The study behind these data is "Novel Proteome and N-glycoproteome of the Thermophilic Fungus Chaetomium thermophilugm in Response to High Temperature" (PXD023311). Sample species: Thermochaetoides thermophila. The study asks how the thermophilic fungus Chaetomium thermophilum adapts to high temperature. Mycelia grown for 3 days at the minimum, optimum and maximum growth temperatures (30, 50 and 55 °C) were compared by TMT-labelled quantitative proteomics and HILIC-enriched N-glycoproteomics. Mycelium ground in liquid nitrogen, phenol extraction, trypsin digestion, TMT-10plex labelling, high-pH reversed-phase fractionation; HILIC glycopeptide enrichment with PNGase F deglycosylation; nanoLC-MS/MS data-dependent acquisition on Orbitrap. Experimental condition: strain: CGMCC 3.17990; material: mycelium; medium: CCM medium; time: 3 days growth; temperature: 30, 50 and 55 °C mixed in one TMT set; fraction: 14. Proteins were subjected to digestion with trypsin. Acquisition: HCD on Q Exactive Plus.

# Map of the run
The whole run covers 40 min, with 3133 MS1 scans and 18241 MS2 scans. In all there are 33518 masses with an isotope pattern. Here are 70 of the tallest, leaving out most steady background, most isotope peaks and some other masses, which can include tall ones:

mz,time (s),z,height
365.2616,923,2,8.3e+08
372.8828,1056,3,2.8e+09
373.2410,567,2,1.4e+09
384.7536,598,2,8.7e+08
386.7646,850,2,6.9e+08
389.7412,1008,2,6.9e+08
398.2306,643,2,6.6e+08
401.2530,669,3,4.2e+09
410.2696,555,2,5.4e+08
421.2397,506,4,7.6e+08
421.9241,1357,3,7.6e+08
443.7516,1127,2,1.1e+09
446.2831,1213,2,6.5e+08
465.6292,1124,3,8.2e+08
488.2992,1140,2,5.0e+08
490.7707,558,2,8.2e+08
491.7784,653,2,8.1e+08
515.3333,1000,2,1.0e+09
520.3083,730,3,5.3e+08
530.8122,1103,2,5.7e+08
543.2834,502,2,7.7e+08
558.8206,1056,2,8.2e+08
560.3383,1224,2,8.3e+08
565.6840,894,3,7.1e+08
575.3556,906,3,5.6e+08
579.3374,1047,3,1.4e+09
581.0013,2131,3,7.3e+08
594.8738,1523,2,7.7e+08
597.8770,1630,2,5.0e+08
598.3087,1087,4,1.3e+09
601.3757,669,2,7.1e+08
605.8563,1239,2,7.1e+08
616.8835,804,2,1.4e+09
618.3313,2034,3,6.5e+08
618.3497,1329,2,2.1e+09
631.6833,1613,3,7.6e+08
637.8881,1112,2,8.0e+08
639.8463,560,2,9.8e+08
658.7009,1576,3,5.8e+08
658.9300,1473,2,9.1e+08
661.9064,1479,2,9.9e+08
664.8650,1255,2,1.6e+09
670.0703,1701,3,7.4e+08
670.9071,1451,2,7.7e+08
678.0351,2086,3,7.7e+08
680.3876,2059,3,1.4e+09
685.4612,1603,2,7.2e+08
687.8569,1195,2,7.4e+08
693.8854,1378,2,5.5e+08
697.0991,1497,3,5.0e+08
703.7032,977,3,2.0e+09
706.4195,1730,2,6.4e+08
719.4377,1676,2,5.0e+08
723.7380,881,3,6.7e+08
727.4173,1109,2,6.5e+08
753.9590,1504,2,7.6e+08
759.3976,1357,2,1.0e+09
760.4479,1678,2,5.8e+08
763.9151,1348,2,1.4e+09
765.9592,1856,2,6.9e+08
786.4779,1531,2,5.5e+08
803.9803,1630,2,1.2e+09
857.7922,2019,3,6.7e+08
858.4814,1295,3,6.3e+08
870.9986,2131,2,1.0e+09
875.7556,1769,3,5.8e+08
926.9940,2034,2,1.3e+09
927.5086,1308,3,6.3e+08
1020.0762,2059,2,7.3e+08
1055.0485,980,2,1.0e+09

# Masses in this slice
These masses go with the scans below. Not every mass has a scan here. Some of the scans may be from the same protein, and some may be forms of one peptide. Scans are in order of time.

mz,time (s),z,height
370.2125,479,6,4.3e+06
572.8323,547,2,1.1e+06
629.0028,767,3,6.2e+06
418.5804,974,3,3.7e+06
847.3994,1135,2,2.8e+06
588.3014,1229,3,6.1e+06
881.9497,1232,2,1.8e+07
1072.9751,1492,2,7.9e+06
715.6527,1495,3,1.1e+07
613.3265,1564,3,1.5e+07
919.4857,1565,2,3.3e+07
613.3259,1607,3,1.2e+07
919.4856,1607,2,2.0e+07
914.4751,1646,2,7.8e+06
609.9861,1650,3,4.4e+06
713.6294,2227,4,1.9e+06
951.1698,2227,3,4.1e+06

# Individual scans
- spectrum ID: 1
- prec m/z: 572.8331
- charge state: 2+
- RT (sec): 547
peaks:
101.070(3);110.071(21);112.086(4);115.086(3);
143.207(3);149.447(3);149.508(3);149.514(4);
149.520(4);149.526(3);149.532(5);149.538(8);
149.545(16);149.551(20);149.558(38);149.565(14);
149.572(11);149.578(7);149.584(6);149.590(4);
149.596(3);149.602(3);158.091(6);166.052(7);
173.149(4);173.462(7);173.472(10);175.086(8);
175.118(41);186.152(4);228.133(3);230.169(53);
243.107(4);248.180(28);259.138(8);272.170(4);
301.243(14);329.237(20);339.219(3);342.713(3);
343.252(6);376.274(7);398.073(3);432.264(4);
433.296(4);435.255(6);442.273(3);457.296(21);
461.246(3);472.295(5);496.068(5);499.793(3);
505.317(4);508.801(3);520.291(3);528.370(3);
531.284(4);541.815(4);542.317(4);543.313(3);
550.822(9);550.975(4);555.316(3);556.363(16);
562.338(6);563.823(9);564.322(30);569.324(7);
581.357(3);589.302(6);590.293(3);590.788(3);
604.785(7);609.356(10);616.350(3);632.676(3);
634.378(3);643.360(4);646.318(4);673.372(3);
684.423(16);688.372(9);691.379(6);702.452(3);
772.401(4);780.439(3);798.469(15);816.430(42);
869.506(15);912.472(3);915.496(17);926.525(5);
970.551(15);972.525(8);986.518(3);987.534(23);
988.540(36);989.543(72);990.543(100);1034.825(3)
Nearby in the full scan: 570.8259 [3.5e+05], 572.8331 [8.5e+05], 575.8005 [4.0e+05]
Potential peptides:
#1 [TMT6plex]-VQVQNATR (99%)
Annotation:
| m/z | ion |
|---|---|
| 101.070 | imm Q |
| 112.086 | imm R-NH3 |
| 158.091 | y1-NH3 |
| 175.118 | y1 |
| 230.169 | whole tag |
| 259.138 | y2-NH3 |
| 301.243 | a1 |
| 329.237 | b1 |
| 457.296 | b2 |
| 461.246 | y4 |
| 528.370 | a3 |
| 556.363 | b3 |
| 563.823 | p-H2O^2+ |
| 564.322 | p-NH3^2+ |
| 589.302 | y5 |
| 684.423 | b4 |
| 688.372 | y6 |
| 798.469 | b5 |
| 816.430 | y7 |
| 869.506 | b6 |
| 970.551 | b7 |

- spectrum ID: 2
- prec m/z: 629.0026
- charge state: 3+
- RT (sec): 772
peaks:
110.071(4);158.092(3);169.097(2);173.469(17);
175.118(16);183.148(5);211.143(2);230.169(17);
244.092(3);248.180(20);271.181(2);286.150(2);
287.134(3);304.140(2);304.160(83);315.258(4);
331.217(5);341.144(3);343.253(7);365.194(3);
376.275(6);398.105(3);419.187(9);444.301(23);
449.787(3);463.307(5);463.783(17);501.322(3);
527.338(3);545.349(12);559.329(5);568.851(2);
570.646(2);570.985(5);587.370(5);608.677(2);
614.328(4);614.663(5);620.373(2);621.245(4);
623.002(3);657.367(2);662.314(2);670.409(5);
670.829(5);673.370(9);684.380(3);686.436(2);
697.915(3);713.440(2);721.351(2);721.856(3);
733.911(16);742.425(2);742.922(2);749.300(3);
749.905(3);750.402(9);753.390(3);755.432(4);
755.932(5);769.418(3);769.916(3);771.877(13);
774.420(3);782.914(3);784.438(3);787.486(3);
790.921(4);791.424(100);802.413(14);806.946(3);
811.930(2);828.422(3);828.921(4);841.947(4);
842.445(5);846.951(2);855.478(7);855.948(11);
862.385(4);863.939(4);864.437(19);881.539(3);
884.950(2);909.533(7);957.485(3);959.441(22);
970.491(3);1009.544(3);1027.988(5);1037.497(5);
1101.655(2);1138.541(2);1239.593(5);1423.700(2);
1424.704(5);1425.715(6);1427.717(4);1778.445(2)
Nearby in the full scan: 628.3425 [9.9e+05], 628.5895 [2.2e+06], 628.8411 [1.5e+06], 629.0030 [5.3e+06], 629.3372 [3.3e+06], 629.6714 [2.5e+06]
Potential peptides:
#1 [TMT6plex]-ITTPAGRPLQSDDER (99%)
Annotation:
| m/z | ion |
|---|---|
| 158.092 | y1-NH3 |
| 169.097 | int. PA |
| 175.118 | y1 |
| 183.148 | int. PL-CO |
| 211.143 | int. PL |
| 230.169 | whole tag |
| 286.150 | y2-H2O |
| 287.134 | y2-NH3 |
| 304.160 | y2 |
| 315.258 | a1 |
| 343.253 | b1 |
| 419.187 | y3 |
| 444.301 | b2 |
| 463.783 | b7^2+ |
| 527.338 | b3-H2O |
| 545.349 | b3 |
| 568.851 | b9^2+ |
| 621.245 | y5 |
| 623.002 | p-H2O^3+ |
| 662.314 | y12-NH3^2+ |
| 670.829 | y12^2+ |
| 713.440 | b5 |
| 721.351 | y13^2+ |
| 721.856 | y13^2+ M+1 |
| 733.911 | b12^2+ |
| 749.300 | y6 |
| 771.877 | y14^2+ |
| 782.914 | b13-NH3^2+ |
| 791.424 | b13^2+ |
| 855.948 | b14^2+ |
| 862.385 | y7 |
| 909.533 | b7-NH3 |
| 959.441 | y8 |
| 1423.700 | y13-H2O |

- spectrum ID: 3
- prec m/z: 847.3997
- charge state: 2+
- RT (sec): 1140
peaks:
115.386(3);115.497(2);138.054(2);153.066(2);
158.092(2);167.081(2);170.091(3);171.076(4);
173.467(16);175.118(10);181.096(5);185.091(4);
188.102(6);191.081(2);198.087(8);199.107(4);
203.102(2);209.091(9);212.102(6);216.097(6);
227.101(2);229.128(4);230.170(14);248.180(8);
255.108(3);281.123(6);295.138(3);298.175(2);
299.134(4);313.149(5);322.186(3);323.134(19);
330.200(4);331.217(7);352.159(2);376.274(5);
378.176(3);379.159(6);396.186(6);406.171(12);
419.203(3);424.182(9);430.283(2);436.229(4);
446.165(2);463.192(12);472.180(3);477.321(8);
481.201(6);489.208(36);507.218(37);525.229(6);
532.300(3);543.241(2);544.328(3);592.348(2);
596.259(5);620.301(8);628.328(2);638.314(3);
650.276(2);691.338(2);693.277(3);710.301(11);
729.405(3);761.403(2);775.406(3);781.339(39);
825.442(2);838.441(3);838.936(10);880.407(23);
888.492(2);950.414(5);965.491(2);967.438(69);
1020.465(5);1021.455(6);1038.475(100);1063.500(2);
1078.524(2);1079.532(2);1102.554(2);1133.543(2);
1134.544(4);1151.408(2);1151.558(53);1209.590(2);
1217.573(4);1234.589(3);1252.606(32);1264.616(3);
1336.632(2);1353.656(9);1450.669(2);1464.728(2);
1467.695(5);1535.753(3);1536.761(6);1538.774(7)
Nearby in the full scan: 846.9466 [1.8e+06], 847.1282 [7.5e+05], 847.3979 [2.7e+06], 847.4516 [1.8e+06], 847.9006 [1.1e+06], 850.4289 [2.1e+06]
Potential peptides:
#1 EPNTTLASVANC[Carbamidomethyl]NFR (99%)
Annotation:
| m/z | ion |
|---|---|
| 158.092 | y1-NH3 |
| 175.118 | y1 |
| 185.091 | int. TT-H2O |
| 188.102 | int. NT-CO |
| 198.087 | int. NT-H2O |
| 199.107 | a2 |
| 203.102 | int. TT |
| 209.091 | b2-H2O |
| 212.102 | int. PN |
| 216.097 | int. NT |
| 227.101 | b2 |
| 313.149 | a3 |
| 322.186 | y2 |
| 323.134 | b3-H2O |
| 419.203 | y3-NH3 |
| 424.182 | b4-H2O |
| 436.229 | y3 |
| 525.229 | b5-H2O |
| 543.241 | b5 |
| 596.259 | y4 |
| 638.314 | b6-H2O |
| 693.277 | y5-NH3 |
| 710.301 | y5 |
| 781.339 | y6 |
| 880.407 | y7 |
| 950.414 | y8-NH3 |
| 967.438 | y8 |
| 1020.465 | y9-H2O |
| 1021.455 | y9-NH3 |
| 1038.475 | y9 |
| 1133.543 | y10-H2O |
| 1151.558 | y10 |
| 1234.589 | y11-H2O |
| 1252.606 | y11 |
| 1336.632 | y12-NH3 |
| 1353.656 | y12 |
| 1450.669 | y13-NH3 |
| 1467.695 | y13 |

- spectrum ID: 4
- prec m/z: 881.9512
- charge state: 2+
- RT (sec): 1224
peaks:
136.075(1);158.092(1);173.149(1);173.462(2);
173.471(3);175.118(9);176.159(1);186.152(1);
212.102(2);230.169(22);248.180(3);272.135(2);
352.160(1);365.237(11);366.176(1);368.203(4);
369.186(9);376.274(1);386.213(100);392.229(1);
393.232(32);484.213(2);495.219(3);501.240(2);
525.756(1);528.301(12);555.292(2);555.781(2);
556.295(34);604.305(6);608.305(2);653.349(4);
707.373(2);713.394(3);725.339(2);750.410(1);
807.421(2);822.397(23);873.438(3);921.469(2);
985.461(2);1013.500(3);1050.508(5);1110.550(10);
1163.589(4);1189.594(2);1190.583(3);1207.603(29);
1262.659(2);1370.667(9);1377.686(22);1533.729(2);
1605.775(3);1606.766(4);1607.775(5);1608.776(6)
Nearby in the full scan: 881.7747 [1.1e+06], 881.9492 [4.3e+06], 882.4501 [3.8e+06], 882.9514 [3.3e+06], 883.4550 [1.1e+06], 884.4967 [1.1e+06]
Potential peptides:
#1 [TMT6plex]-YYPPGNELVDPNR (99%)
Annotation:
| m/z | ion |
|---|---|
| 136.075 | imm Y |
| 158.092 | y1-NH3 |
| 175.118 | y1 |
| 212.102 | int. PN |
| 230.169 | whole tag |
| 272.135 | y2-NH3 |
| 365.237 | a1 |
| 366.176 | int. PPGN |
| 368.203 | y3-H2O |
| 369.186 | y3-NH3 |
| 386.213 | y3 |
| 393.232 | b1 |
| 484.213 | y4-NH3 |
| 495.219 | int. PPGNE |
| 501.240 | y4 |
| 528.301 | a2 |
| 555.781 | y10^2+ |
| 556.295 | b2 |
| 604.305 | y11^2+ |
| 608.305 | int. PPGNEL |
| 653.349 | b3 |
| 713.394 | y6 |
| 807.421 | b5 |
| 873.438 | p-NH3^2+ |
| 921.469 | b6 |
| 1013.500 | y9 |
| 1050.508 | b7 |
| 1110.550 | y10 |
| 1163.589 | b8 |
| 1189.594 | y11-H2O |
| 1190.583 | y11-NH3 |
| 1207.603 | y11 |
| 1262.659 | b9 |
| 1370.667 | y12 |
| 1377.686 | b10 |

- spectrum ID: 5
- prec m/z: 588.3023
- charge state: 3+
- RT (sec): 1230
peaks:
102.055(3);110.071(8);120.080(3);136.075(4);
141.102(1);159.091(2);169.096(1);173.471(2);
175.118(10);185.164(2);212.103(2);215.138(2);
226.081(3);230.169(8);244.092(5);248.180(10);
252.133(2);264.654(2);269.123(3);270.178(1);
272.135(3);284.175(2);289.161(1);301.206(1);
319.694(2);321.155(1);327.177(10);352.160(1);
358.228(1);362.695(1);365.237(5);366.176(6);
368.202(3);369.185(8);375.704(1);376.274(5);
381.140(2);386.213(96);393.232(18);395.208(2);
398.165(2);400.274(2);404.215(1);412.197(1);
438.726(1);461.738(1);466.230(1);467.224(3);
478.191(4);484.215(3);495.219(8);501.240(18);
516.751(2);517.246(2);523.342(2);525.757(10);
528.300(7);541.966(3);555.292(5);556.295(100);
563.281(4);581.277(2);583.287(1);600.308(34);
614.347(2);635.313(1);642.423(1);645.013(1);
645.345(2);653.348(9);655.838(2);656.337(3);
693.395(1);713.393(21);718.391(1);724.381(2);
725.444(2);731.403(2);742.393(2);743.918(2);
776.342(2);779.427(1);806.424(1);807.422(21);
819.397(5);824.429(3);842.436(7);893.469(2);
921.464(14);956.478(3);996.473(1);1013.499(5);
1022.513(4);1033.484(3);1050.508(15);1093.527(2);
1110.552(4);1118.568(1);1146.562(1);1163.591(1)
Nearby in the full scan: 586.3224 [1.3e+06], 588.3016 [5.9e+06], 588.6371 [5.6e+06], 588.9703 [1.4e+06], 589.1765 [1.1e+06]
The same neutral mass as scan 4, in a different charge state and at about the same time. The peaks in common include scan 4's b7, b8, y1, y3, y4, y6, y9 and y10.
Potential peptides:
#1 [TMT6plex]-YYPPGNELVDPNR (99%)
Annotation:
| m/z | ion |
|---|---|
| 102.055 | imm E |
| 136.075 | imm Y |
| 175.118 | y1 |
| 212.103 | int. PN |
| 226.081 | int. NE-H2O |
| 230.169 | whole tag |
| 244.092 | int. NE |
| 252.133 | int. PPG |
| 269.123 | int. PGN |
| 272.135 | y2-NH3 |
| 289.161 | y2 |
| 365.237 | a1 |
| 366.176 | int. PPGN |
| 368.202 | y3-H2O |
| 369.185 | y3-NH3 |
| 386.213 | y3 |
| 393.232 | b1 |
| 398.165 | int. PGNE |
| 484.215 | y4-NH3 |
| 495.219 | int. PPGNE |
| 501.240 | y4 |
| 528.300 | a2 |
| 556.295 | b2 |
| 583.287 | y5-NH3 |
| 600.308 | y5 |
| 653.348 | b3 |
| 713.393 | y6 |
| 779.427 | a5 |
| 807.422 | b5 |
| 824.429 | y7-H2O |
| 842.436 | y7 |
| 893.469 | a6 |
| 921.464 | b6 |
| 956.478 | y8 |
| 996.473 | y9-NH3 |
| 1013.499 | y9 |
| 1022.513 | a7 |
| 1033.484 | b7-NH3 |
| 1050.508 | b7 |
| 1093.527 | y10-NH3 |
| 1110.552 | y10 |
| 1146.562 | b8-NH3 |
| 1163.591 | b8 |

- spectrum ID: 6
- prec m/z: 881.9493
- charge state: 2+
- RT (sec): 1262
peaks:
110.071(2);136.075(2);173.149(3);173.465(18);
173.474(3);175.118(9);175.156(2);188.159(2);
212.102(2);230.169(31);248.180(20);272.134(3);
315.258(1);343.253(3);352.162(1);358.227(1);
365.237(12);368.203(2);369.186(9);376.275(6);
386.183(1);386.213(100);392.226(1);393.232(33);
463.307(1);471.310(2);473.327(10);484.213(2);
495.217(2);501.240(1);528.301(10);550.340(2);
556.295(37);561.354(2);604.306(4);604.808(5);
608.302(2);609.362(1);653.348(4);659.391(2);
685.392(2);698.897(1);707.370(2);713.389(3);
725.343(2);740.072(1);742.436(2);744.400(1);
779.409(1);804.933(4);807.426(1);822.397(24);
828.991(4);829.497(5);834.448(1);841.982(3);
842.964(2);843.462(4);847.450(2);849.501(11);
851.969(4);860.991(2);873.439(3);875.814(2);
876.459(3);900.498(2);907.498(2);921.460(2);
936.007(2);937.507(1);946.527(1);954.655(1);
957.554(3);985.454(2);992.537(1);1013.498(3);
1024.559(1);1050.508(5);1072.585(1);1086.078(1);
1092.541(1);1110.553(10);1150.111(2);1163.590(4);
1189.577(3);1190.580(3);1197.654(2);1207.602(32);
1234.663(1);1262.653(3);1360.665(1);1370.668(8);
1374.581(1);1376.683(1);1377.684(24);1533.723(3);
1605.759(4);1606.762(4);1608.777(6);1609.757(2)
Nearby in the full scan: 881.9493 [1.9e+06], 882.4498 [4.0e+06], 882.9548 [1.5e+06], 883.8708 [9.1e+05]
The same neutral mass as scan 5, in a different charge state. The peaks in common include that scan's b7, b8, y1, y3, y4, y6, y9 and y10.
Potential peptides:
#1 [TMT6plex]-YYPPGNELVDPNR (99%)
Annotation:
| m/z | ion |
|---|---|
| 136.075 | imm Y |
| 175.118 | y1 |
| 212.102 | int. PN |
| 230.169 | whole tag |
| 272.134 | y2-NH3 |
| 365.237 | a1 |
| 368.203 | y3-H2O |
| 369.186 | y3-NH3 |
| 386.213 | y3 |
| 393.232 | b1 |
| 484.213 | y4-NH3 |
| 495.217 | int. PPGNE |
| 501.240 | y4 |
| 528.301 | a2 |
| 556.295 | b2 |
| 604.306 | y11^2+ |
| 604.808 | y11^2+ M+1 |
| 608.302 | int. PPGNEL |
| 653.348 | b3 |
| 713.389 | y6 |
| 807.426 | b5 |
| 873.439 | p-NH3^2+ |
| 921.460 | b6 |
| 1013.498 | y9 |
| 1050.508 | b7 |
| 1092.541 | y10-H2O |
| 1110.553 | y10 |
| 1163.590 | b8 |
| 1190.580 | y11-NH3 |
| 1207.602 | y11 |
| 1234.663 | a9 |
| 1262.653 | b9 |
| 1360.665 | b10-NH3 |
| 1370.668 | y12 |
| 1377.684 | b10 |

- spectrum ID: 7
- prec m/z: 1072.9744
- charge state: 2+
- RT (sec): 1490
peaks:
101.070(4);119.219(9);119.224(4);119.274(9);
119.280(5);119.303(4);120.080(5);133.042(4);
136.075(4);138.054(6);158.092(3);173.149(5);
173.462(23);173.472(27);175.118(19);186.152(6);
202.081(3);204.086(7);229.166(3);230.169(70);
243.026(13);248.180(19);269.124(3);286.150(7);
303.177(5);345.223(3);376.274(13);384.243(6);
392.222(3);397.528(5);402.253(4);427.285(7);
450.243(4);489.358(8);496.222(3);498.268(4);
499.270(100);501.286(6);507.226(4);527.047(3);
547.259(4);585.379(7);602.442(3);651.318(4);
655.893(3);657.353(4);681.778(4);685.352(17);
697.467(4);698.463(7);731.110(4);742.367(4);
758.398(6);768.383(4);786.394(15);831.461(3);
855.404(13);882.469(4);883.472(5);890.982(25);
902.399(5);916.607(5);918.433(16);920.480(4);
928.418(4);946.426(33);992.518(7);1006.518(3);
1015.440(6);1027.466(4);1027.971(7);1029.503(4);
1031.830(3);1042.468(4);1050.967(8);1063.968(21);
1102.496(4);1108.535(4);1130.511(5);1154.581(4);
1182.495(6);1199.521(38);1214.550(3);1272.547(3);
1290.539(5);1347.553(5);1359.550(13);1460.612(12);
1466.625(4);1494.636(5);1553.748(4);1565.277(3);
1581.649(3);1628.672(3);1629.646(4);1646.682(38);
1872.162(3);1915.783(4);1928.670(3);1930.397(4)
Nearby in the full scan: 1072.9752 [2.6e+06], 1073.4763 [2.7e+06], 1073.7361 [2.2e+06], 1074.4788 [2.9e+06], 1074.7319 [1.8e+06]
Potential peptides:
#1 [TMT6plex]-PGDWTC[Carbamidomethyl]PSC[Carbamidomethyl]GFSNFQR (99%)
Annotation:
| m/z | ion |
|---|---|
| 101.070 | imm Q |
| 120.080 | imm F |
| 133.042 | imm C(cam) |
| 158.092 | y1-NH3 |
| 175.118 | y1 |
| 202.081 | int. SN |
| 230.169 | whole tag |
| 286.150 | y2-NH3 |
| 303.177 | y2 |
| 384.243 | b2 |
| 450.243 | y3 |
| 499.270 | b3 |
| 547.259 | y4-NH3 |
| 651.318 | y5 |
| 657.353 | a4 |
| 685.352 | b4 |
| 758.398 | a5 |
| 768.383 | b5-H2O |
| 786.394 | b5 |
| 855.404 | y7 |
| 918.433 | a6 |
| 928.418 | b6-H2O |
| 946.426 | b6 |
| 1015.440 | y8 |
| 1063.968 | p-H2O^2+ |
| 1130.511 | b8 |
| 1182.495 | y10-NH3 |
| 1199.521 | y10 |
| 1290.539 | b9 |
| 1347.553 | b10 |
| 1359.550 | y11 |
| 1460.612 | y12 |
| 1466.625 | a11 |
| 1494.636 | b11 |
| 1581.649 | b12 |
| 1628.672 | y13-H2O |
| 1629.646 | y13-NH3 |
| 1646.682 | y13 |

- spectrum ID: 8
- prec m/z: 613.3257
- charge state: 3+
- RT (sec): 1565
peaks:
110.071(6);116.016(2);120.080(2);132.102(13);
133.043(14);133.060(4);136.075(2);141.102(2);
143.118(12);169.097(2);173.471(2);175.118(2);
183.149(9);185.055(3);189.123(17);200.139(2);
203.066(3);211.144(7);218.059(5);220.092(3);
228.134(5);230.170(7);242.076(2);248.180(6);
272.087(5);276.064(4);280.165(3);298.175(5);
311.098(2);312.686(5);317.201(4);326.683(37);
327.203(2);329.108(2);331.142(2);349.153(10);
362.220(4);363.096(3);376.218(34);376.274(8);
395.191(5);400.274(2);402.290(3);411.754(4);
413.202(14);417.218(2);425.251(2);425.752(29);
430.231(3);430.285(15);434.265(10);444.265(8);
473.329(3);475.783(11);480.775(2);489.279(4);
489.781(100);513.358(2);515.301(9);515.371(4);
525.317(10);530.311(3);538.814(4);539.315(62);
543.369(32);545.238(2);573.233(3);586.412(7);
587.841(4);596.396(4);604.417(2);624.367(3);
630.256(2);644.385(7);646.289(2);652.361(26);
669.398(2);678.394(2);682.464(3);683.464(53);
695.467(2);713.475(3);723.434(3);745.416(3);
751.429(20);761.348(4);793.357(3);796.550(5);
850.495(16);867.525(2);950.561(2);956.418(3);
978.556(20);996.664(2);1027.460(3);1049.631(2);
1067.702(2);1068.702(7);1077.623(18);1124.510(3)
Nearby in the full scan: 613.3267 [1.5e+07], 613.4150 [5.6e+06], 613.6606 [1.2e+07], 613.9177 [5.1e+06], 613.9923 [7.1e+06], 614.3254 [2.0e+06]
Potential peptides:
#1 [TMT6plex]-VDAHVVQVPLSN[Deamidated]C[Carbamidomethyl]GL (98%)
Annotation:
| m/z | ion |
|---|---|
| 110.071 | imm H |
| 132.102 | y1 |
| 133.043 | imm C(cam) |
| 183.149 | int. PL-CO |
| 185.055 | int. SN[Deamidated]-H2O |
| 189.123 | y2 |
| 200.139 | int. VQ-CO |
| 203.066 | int. SN[Deamidated] |
| 211.144 | int. PL |
| 218.059 | int. C[Carbamidomethyl]G |
| 228.134 | int. VQ |
| 230.170 | whole tag |
| 276.064 | int. N[Deamidated]C[Carbamidomethyl] |
| 280.165 | int. PLS-H2O |
| 298.175 | int. PLS |
| 326.683 | b4^2+ |
| 327.203 | int. VVQ |
| 331.142 | y3-H2O |
| 349.153 | y3 |
| 363.096 | int. SN[Deamidated]C[Carbamidomethyl] |
| 376.218 | b5^2+ |
| 413.202 | int. PLSN[Deamidated] |
| 425.752 | b6^2+ |
| 444.265 | b2 |
| 480.775 | b7-H2O^2+ |
| 489.781 | b7^2+ |
| 515.301 | b3 |
| 530.311 | b8-H2O^2+ |
| 539.315 | b8^2+ |
| 573.233 | int. PLSN[Deamidated]C[Carbamidomethyl] |
| 587.841 | b9^2+ |
| 624.367 | a4 |
| 630.256 | int. PLSN[Deamidated]C[Carbamidomethyl]G |
| 644.385 | b10^2+ |
| 646.289 | y6-H2O |
| 652.361 | b4 |
| 723.434 | a5 |
| 745.416 | b12^2+ |
| 751.429 | b5 |
| 761.348 | y7 |
| 850.495 | b6 |
| 950.561 | a7 |
| 978.556 | b7 |
| 1049.631 | a8 |
| 1077.623 | b8 |

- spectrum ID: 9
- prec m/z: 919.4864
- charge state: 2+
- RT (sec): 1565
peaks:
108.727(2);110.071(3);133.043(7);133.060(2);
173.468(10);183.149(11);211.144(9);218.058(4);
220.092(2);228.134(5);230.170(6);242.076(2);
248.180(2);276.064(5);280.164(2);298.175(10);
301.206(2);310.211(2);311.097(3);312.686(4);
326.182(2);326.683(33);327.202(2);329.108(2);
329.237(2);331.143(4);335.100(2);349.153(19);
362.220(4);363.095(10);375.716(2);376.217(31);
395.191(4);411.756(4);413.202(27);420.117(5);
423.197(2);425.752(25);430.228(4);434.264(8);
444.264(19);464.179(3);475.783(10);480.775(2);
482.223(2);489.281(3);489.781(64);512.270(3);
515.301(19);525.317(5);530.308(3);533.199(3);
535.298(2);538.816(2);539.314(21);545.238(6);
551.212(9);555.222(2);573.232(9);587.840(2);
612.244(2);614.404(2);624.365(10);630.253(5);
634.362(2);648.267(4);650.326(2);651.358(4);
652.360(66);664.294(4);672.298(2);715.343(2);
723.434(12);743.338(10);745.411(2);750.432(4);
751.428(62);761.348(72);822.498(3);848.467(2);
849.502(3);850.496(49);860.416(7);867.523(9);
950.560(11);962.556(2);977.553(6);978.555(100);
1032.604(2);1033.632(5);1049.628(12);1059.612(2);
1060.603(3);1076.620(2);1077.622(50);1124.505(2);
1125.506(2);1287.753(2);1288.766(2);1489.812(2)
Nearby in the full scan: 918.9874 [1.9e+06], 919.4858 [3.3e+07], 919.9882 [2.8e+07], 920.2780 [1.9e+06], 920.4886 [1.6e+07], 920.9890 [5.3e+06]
The same neutral mass as scan 8, in a different charge state and at about the same time. Recurring here: that scan's b7, b7^2+, b8, b8^2+, b9^2+, b12^2+, y3 and y7.
Potential peptides:
#1 [TMT6plex]-VDAHVVQVPLSN[Deamidated]C[Carbamidomethyl]GL (99%)
Annotation:
| m/z | ion |
|---|---|
| 110.071 | imm H |
| 133.043 | imm C(cam) |
| 183.149 | int. PL-CO |
| 211.144 | int. PL |
| 218.058 | int. C[Carbamidomethyl]G |
| 228.134 | int. VQ |
| 230.170 | whole tag |
| 276.064 | int. N[Deamidated]C[Carbamidomethyl] |
| 280.164 | int. PLS-H2O |
| 298.175 | int. PLS |
| 310.211 | int. VPL |
| 327.202 | int. VVQ |
| 329.237 | b1 |
| 331.143 | y3-H2O |
| 349.153 | y3 |
| 363.095 | int. SN[Deamidated]C[Carbamidomethyl] |
| 413.202 | int. PLSN[Deamidated] |
| 420.117 | int. SN[Deamidated]C[Carbamidomethyl]G |
| 423.197 | int. DAHV |
| 444.264 | b2 |
| 464.179 | y4 |
| 480.775 | b7-H2O^2+ |
| 489.781 | b7^2+ |
| 515.301 | b3 |
| 530.308 | b8-H2O^2+ |
| 533.199 | y5-H2O |
| 539.314 | b8^2+ |
| 551.212 | y5 |
| 573.232 | int. PLSN[Deamidated]C[Carbamidomethyl] |
| 587.840 | b9^2+ |
| 624.365 | a4 |
| 630.253 | int. PLSN[Deamidated]C[Carbamidomethyl]G |
| 652.360 | b4 |
| 664.294 | y6 |
| 723.434 | a5 |
| 743.338 | y7-H2O |
| 745.411 | b12^2+ |
| 751.428 | b5 |
| 761.348 | y7 |
| 822.498 | a6 |
| 850.496 | b6 |
| 860.416 | y8 |
| 950.560 | a7 |
| 978.555 | b7 |
| 1049.628 | a8 |
| 1059.612 | b8-H2O |
| 1060.603 | b8-NH3 |
| 1077.622 | b8 |
| 1287.753 | b10 |
| 1288.766 | b10 M+1 |
| 1489.812 | b12 |

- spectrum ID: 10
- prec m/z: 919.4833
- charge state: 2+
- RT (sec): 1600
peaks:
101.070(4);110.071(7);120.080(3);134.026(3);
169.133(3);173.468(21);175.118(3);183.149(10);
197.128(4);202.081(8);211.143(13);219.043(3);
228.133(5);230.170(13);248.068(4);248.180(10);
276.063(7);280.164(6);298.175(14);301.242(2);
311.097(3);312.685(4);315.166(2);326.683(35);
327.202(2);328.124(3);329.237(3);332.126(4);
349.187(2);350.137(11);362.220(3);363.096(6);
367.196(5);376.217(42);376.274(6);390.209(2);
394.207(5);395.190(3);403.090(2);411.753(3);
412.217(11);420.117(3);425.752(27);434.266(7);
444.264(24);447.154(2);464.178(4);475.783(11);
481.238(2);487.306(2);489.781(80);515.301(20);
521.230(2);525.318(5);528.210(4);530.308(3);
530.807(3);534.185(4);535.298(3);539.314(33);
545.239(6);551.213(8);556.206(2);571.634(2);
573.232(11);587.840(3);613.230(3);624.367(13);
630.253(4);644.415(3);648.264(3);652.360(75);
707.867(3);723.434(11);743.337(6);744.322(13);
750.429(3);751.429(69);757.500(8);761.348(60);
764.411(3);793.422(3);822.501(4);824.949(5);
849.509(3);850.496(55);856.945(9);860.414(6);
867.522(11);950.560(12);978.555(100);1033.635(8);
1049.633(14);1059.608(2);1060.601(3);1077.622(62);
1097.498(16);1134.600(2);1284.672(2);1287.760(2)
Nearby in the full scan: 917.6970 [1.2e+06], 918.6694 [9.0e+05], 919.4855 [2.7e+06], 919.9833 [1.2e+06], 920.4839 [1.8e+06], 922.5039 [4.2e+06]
The same neutral mass and time as scan 8, whose b6, b6^2+, b7, b7^2+, b8, b8^2+, b9^2+ and y7 are here too. So it is probably the same peptide, although on its own this scan gives no match.
Potential peptides: no peptide assigned

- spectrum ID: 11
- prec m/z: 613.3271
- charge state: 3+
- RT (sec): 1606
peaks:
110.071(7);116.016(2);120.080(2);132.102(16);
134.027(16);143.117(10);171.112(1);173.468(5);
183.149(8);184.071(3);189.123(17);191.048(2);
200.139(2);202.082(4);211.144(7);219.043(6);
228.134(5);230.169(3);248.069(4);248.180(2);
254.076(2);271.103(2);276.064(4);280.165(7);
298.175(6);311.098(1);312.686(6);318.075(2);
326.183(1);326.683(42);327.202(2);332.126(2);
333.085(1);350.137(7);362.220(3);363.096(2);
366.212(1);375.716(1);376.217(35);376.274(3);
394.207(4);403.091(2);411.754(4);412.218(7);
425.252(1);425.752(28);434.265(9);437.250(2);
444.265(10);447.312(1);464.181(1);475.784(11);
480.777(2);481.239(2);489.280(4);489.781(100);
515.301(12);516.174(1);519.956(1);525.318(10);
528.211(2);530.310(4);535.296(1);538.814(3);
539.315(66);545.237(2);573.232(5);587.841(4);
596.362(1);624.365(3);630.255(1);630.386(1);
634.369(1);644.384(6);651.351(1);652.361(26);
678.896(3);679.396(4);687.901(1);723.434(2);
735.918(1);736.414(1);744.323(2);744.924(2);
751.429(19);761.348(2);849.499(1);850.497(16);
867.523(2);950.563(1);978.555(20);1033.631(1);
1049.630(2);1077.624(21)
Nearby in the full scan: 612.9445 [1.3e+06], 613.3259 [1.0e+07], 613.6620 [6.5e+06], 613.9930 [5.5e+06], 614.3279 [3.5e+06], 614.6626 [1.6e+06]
The same neutral mass as scan 9, at another charge. The peaks in common include scan 9's b6, b7, b7^2+, b8, b8^2+, b9^2+, y4 and y7.
Potential peptides:
#1 [TMT6plex]-VDAHVVQVPLSN[Deamidated]C[Carbamidomethyl]GL (95%)
Annotation:
| m/z | ion |
|---|---|
| 110.071 | imm H |
| 132.102 | y1 |
| 171.112 | y2-H2O |
| 183.149 | int. PL-CO |
| 189.123 | y2 |
| 200.139 | int. VQ-CO |
| 211.144 | int. PL |
| 228.134 | int. VQ |
| 230.169 | whole tag |
| 248.069 | int. N[Deamidated]C[Carbamidomethyl]-CO |
| 276.064 | int. N[Deamidated]C[Carbamidomethyl] |
| 280.165 | int. PLS-H2O |
| 298.175 | int. PLS |
| 326.683 | b4^2+ |
| 327.202 | int. VVQ |
| 333.085 | int. N[Deamidated]C[Carbamidomethyl]G |
| 363.096 | int. SN[Deamidated]C[Carbamidomethyl] |
| 376.217 | b5^2+ |
| 425.752 | b6^2+ |
| 444.265 | b2 |
| 464.181 | y4 |
| 480.777 | b7-H2O^2+ |
| 489.781 | b7^2+ |
| 515.301 | b3 |
| 530.310 | b8-H2O^2+ |
| 539.315 | b8^2+ |
| 573.232 | int. PLSN[Deamidated]C[Carbamidomethyl] |
| 587.841 | b9^2+ |
| 624.365 | a4 |
| 630.255 | int. PLSN[Deamidated]C[Carbamidomethyl]G |
| 644.384 | b10^2+ |
| 652.361 | b4 |
| 678.896 | b11-H2O^2+ |
| 679.396 | b11-H2O^2+ M+1 |
| 687.901 | b11^2+ |
| 723.434 | a5 |
| 736.414 | b12-H2O^2+ |
| 744.323 | y7-NH3 |
| 751.429 | b5 |
| 761.348 | y7 |
| 850.497 | b6 |
| 950.563 | a7 |
| 978.555 | b7 |
| 1049.630 | a8 |
| 1077.624 | b8 |

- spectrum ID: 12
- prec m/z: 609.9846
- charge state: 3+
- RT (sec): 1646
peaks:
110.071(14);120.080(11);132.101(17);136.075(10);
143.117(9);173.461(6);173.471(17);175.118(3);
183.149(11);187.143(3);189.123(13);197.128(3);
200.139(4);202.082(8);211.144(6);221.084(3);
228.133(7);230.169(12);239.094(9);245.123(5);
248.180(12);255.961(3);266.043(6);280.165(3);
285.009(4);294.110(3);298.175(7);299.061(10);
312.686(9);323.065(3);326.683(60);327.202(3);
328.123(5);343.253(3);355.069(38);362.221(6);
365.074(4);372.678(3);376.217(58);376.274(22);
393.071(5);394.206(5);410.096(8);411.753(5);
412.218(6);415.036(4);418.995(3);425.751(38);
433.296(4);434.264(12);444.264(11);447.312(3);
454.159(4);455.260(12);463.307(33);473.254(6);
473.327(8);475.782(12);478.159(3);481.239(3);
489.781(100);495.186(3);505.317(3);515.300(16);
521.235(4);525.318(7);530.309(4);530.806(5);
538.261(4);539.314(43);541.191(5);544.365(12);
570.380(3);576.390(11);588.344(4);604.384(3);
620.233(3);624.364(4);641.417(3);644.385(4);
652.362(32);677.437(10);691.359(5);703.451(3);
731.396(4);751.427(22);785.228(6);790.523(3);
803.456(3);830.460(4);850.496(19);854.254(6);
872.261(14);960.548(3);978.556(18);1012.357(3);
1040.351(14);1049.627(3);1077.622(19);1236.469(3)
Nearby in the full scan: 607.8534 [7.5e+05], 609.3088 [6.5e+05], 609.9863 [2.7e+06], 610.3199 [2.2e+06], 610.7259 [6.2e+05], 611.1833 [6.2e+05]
Relative to scan 8, this peptide measures about 10.02 Da lighter. The peaks in common include that scan's b6^2+, b7, b7^2+, b8, b8^2+, b10^2+, y1 and y2.
Potential peptides:
#1 [TMT6plex]-VDAHVVQVPLSNC[Trioxidation]GL (90%)
Annotation:
| m/z | ion |
|---|---|
| 110.071 | imm H |
| 132.101 | y1 |
| 183.149 | int. PL-CO |
| 189.123 | y2 |
| 197.128 | int. VP |
| 200.139 | int. VQ-CO |
| 202.082 | int. SN |
| 211.144 | int. PL |
| 228.133 | int. VQ |
| 230.169 | whole tag |
| 266.043 | int. NC[Trioxidation] |
| 280.165 | int. PLS-H2O |
| 298.175 | int. PLS |
| 323.065 | int. NC[Trioxidation]G |
| 326.683 | b4^2+ |
| 327.202 | int. VVQ |
| 376.217 | b5^2+ |
| 410.096 | int. SNC[Trioxidation]G |
| 412.218 | int. PLSN |
| 425.751 | b6^2+ |
| 444.264 | b2 |
| 454.159 | y4 |
| 489.781 | b7^2+ |
| 515.300 | b3 |
| 530.309 | b8-H2O^2+ |
| 530.806 | b8-NH3^2+ |
| 539.314 | b8^2+ |
| 541.191 | y5 |
| 620.233 | int. PLSNC[Trioxidation]G |
| 624.364 | a4 |
| 644.385 | b10^2+ |
| 652.362 | b4 |
| 751.427 | b5 |
| 850.496 | b6 |
| 960.548 | b7-H2O |
| 978.556 | b7 |
| 1049.627 | a8 |
| 1077.622 | b8 |

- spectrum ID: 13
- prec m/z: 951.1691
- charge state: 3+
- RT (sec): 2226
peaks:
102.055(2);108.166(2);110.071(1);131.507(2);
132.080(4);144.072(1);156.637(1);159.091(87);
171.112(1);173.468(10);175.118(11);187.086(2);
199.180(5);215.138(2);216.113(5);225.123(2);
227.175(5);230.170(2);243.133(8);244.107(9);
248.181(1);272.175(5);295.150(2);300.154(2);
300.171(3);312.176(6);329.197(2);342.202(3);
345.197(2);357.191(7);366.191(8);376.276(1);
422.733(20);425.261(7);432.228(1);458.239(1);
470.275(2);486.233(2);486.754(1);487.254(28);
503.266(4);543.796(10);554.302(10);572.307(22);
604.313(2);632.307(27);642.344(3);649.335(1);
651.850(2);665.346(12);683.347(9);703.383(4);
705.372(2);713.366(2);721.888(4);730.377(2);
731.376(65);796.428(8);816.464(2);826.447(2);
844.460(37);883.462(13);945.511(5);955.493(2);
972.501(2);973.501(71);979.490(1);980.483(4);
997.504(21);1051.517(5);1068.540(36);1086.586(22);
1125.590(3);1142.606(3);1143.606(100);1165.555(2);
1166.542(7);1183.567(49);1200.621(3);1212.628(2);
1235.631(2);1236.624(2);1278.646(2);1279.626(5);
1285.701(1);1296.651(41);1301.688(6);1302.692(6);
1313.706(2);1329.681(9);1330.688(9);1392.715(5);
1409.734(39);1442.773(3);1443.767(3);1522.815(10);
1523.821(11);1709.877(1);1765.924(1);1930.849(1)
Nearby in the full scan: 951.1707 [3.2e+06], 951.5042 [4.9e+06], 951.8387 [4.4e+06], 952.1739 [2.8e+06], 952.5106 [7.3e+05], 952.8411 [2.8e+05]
Potential peptides:
#1 [TMT6plex]-DSAEVIELGWILLDANSLEELHR (99%)
Annotation:
| m/z | ion |
|---|---|
| 102.055 | imm E |
| 110.071 | imm H |
| 159.091 | imm W |
| 171.112 | int. LG |
| 175.118 | y1 |
| 199.180 | int. IL-CO |
| 215.138 | int. IE-CO |
| 216.113 | int. GW-CO |
| 225.123 | int. IE-H2O |
| 227.175 | int. IL |
| 230.170 | whole tag |
| 243.133 | int. IE |
| 244.107 | int. GW |
| 272.175 | int. WI-CO |
| 295.150 | y2-NH3 |
| 300.154 | int. AEV |
| 300.171 | int. WI |
| 312.176 | y2 |
| 342.202 | int. EVI |
| 345.197 | b1 |
| 357.191 | int. LGW |
| 425.261 | y3 |
| 432.228 | b2 |
| 470.275 | int. LGWI |
| 486.233 | int. ELGW |
| 503.266 | b3 |
| 554.302 | y4 |
| 604.313 | a4 |
| 632.307 | b4 |
| 683.347 | y5 |
| 703.383 | a5 |
| 705.372 | y12^2+ |
| 713.366 | b5-H2O |
| 731.376 | b5 |
| 796.428 | y6 |
| 816.464 | a6 |
| 826.447 | b6-H2O |
| 844.460 | b6 |
| 883.462 | y7 |
| 945.511 | a7 |
| 955.493 | b7-H2O |
| 973.501 | b7 |
| 979.490 | y8-H2O |
| 980.483 | y8-NH3 |
| 997.504 | y8 |
| 1051.517 | y9-NH3 |
| 1068.540 | y9 |
| 1086.586 | b8 |
| 1125.590 | b9-H2O |
| 1143.606 | b9 |
| 1165.555 | y10-H2O |
| 1166.542 | y10-NH3 |
| 1183.567 | y10 |
| 1278.646 | y11-H2O |
| 1279.626 | y11-NH3 |
| 1296.651 | y11 |
| 1301.688 | a10 |
| 1302.692 | a10 M+1 |
| 1329.681 | b10 |
| 1330.688 | b22-NH3^2+ |
| 1392.715 | y12-NH3 |
| 1409.734 | y12 |
| 1442.773 | b11 |
| 1443.767 | b11 M+1 |
| 1522.815 | y13 |
| 1523.821 | y13 M+1 |
| 1765.924 | y15 |

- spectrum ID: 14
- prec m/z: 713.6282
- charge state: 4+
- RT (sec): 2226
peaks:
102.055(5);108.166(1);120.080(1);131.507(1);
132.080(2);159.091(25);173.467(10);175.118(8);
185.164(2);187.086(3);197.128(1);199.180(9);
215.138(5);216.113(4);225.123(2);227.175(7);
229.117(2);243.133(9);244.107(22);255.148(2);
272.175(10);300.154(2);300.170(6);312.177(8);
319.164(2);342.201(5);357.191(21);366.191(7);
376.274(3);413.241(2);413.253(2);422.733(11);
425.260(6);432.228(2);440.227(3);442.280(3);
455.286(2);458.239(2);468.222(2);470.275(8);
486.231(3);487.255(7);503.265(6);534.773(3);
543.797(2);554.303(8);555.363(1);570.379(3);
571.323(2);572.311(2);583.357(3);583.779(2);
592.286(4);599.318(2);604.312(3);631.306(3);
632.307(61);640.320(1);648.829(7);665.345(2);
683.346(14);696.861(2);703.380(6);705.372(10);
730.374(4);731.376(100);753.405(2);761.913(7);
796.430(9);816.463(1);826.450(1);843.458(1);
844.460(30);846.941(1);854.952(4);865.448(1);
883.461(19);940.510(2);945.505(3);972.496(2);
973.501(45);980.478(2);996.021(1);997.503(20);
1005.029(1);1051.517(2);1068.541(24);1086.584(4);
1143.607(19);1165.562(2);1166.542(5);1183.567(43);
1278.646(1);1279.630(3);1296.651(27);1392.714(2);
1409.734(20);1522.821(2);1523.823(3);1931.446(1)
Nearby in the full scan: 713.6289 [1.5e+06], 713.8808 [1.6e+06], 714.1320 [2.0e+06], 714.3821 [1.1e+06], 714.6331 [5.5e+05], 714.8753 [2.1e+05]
The same neutral mass as scan 13, in a different charge state and at about the same time. Recurring here: scan 13's y7, y8, y9, y10, y11, y12, y12^2+ and y13.
Potential peptides:
#1 [TMT6plex]-DSAEVIELGWILLDANSLEELHR (99%)
Annotation:
| m/z | ion |
|---|---|
| 102.055 | imm E |
| 159.091 | imm W |
| 175.118 | y1 |
| 199.180 | int. IL-CO |
| 215.138 | int. IE-CO |
| 216.113 | int. GW-CO |
| 225.123 | int. IE-H2O |
| 227.175 | int. IL |
| 229.117 | int. EV |
| 243.133 | int. IE |
| 244.107 | int. GW |
| 272.175 | int. WI-CO |
| 300.154 | int. AEV |
| 300.170 | int. WI |
| 312.177 | y2 |
| 342.201 | int. EVI |
| 357.191 | int. LGW |
| 413.241 | int. AEVI |
| 413.253 | int. WIL |
| 425.260 | y3 |
| 432.228 | b2 |
| 455.286 | int. VIEL |
| 470.275 | int. LGWI |
| 486.231 | int. ELGW |
| 503.265 | b3 |
| 534.773 | y9^2+ |
| 554.303 | y4 |
| 583.779 | y10-NH3^2+ |
| 592.286 | y10^2+ |
| 604.312 | a4 |
| 632.307 | b4 |
| 640.320 | y11-NH3^2+ |
| 648.829 | y11^2+ |
| 683.346 | y5 |
| 696.861 | y12-NH3^2+ |
| 703.380 | a5 |
| 705.372 | y12^2+ |
| 731.376 | b5 |
| 753.405 | y13-NH3^2+ |
| 761.913 | y13^2+ |
| 796.430 | y6 |
| 816.463 | a6 |
| 826.450 | b6-H2O |
| 844.460 | b6 |
| 854.952 | y14^2+ |
| 865.448 | y7-H2O |
| 883.461 | y7 |
| 945.505 | a7 |
| 973.501 | b7 |
| 980.478 | y8-NH3 |
| 996.021 | y17-NH3^2+ |
| 997.503 | y8 |
| 1051.517 | y9-NH3 |
| 1068.541 | y9 |
| 1086.584 | b8 |
| 1143.607 | b9 |
| 1165.562 | y10-H2O |
| 1166.542 | y10-NH3 |
| 1183.567 | y10 |
| 1278.646 | y11-H2O |
| 1279.630 | y11-NH3 |
| 1296.651 | y11 |
| 1392.714 | y12-NH3 |
| 1409.734 | y12 |
| 1522.821 | y13 |
| 1523.823 | y13 M+1 |

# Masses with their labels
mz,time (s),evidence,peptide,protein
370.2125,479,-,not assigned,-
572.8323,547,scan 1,[TMT6plex]-VQVQNATR,WSC domain-containing protein (G0S7P0)
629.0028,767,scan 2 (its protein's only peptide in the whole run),[TMT6plex]-ITTPAGRPLQSDDER,Acetyltransferase-like protein (G0S9A3) (rests on one peptide)
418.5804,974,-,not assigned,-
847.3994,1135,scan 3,EPNTTLASVANC[Carbamidomethyl]NFR,WSC domain-containing protein (G0S7P0)
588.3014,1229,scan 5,[TMT6plex]-YYPPGNELVDPNR,WSC domain-containing protein (G0S7P0)
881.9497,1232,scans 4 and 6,[TMT6plex]-YYPPGNELVDPNR,WSC domain-containing protein (G0S7P0)
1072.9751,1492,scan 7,[TMT6plex]-PGDWTC[Carbamidomethyl]PSC[Carbamidomethyl]GFSNFQR,Putative asparagine-rich protein (G0S7Q7)
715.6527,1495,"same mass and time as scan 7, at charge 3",[TMT6plex]-PGDWTC[Carbamidomethyl]PSC[Carbamidomethyl]GFSNFQR,Putative asparagine-rich protein (G0S7Q7)
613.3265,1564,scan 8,[TMT6plex]-VDAHVVQVPLSN[Deamidated]C[Carbamidomethyl]GL,Uncharacterized protein (G0SH28)
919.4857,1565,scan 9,[TMT6plex]-VDAHVVQVPLSN[Deamidated]C[Carbamidomethyl]GL,Uncharacterized protein (G0SH28)
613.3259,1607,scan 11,[TMT6plex]-VDAHVVQVPLSN[Deamidated]C[Carbamidomethyl]GL,Uncharacterized protein (G0SH28)
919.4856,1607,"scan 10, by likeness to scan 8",[TMT6plex]-VDAHVVQVPLSN[Deamidated]C[Carbamidomethyl]GL,Uncharacterized protein (G0SH28)
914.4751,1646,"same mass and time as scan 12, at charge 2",[TMT6plex]-VDAHVVQVPLSNC[Trioxidation]GL,Uncharacterized protein (G0SH28)
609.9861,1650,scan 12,[TMT6plex]-VDAHVVQVPLSNC[Trioxidation]GL,Uncharacterized protein (G0SH28)
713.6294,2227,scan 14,[TMT6plex]-DSAEVIELGWILLDANSLEELHR,Putative asparagine-rich protein (G0S7Q7)
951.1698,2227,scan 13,[TMT6plex]-DSAEVIELGWILLDANSLEELHR,Putative asparagine-rich protein (G0S7Q7)

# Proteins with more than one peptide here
- Scans 1, 3, 4, 5 and 6: 3 peptides of WSC domain-containing protein (CTHT_0037010, G0S7P0, Chaetomium thermophilum). These scans cover residues 38-45, 165-177 and 303-317 of its 350 residues.
- Scans 7, 13 and 14: 2 peptides of Putative asparagine-rich protein (CTHT_0028470, G0S7Q7, Chaetomium thermophilum). These scans cover residues 35-57 and 355-370 of its 615 residues.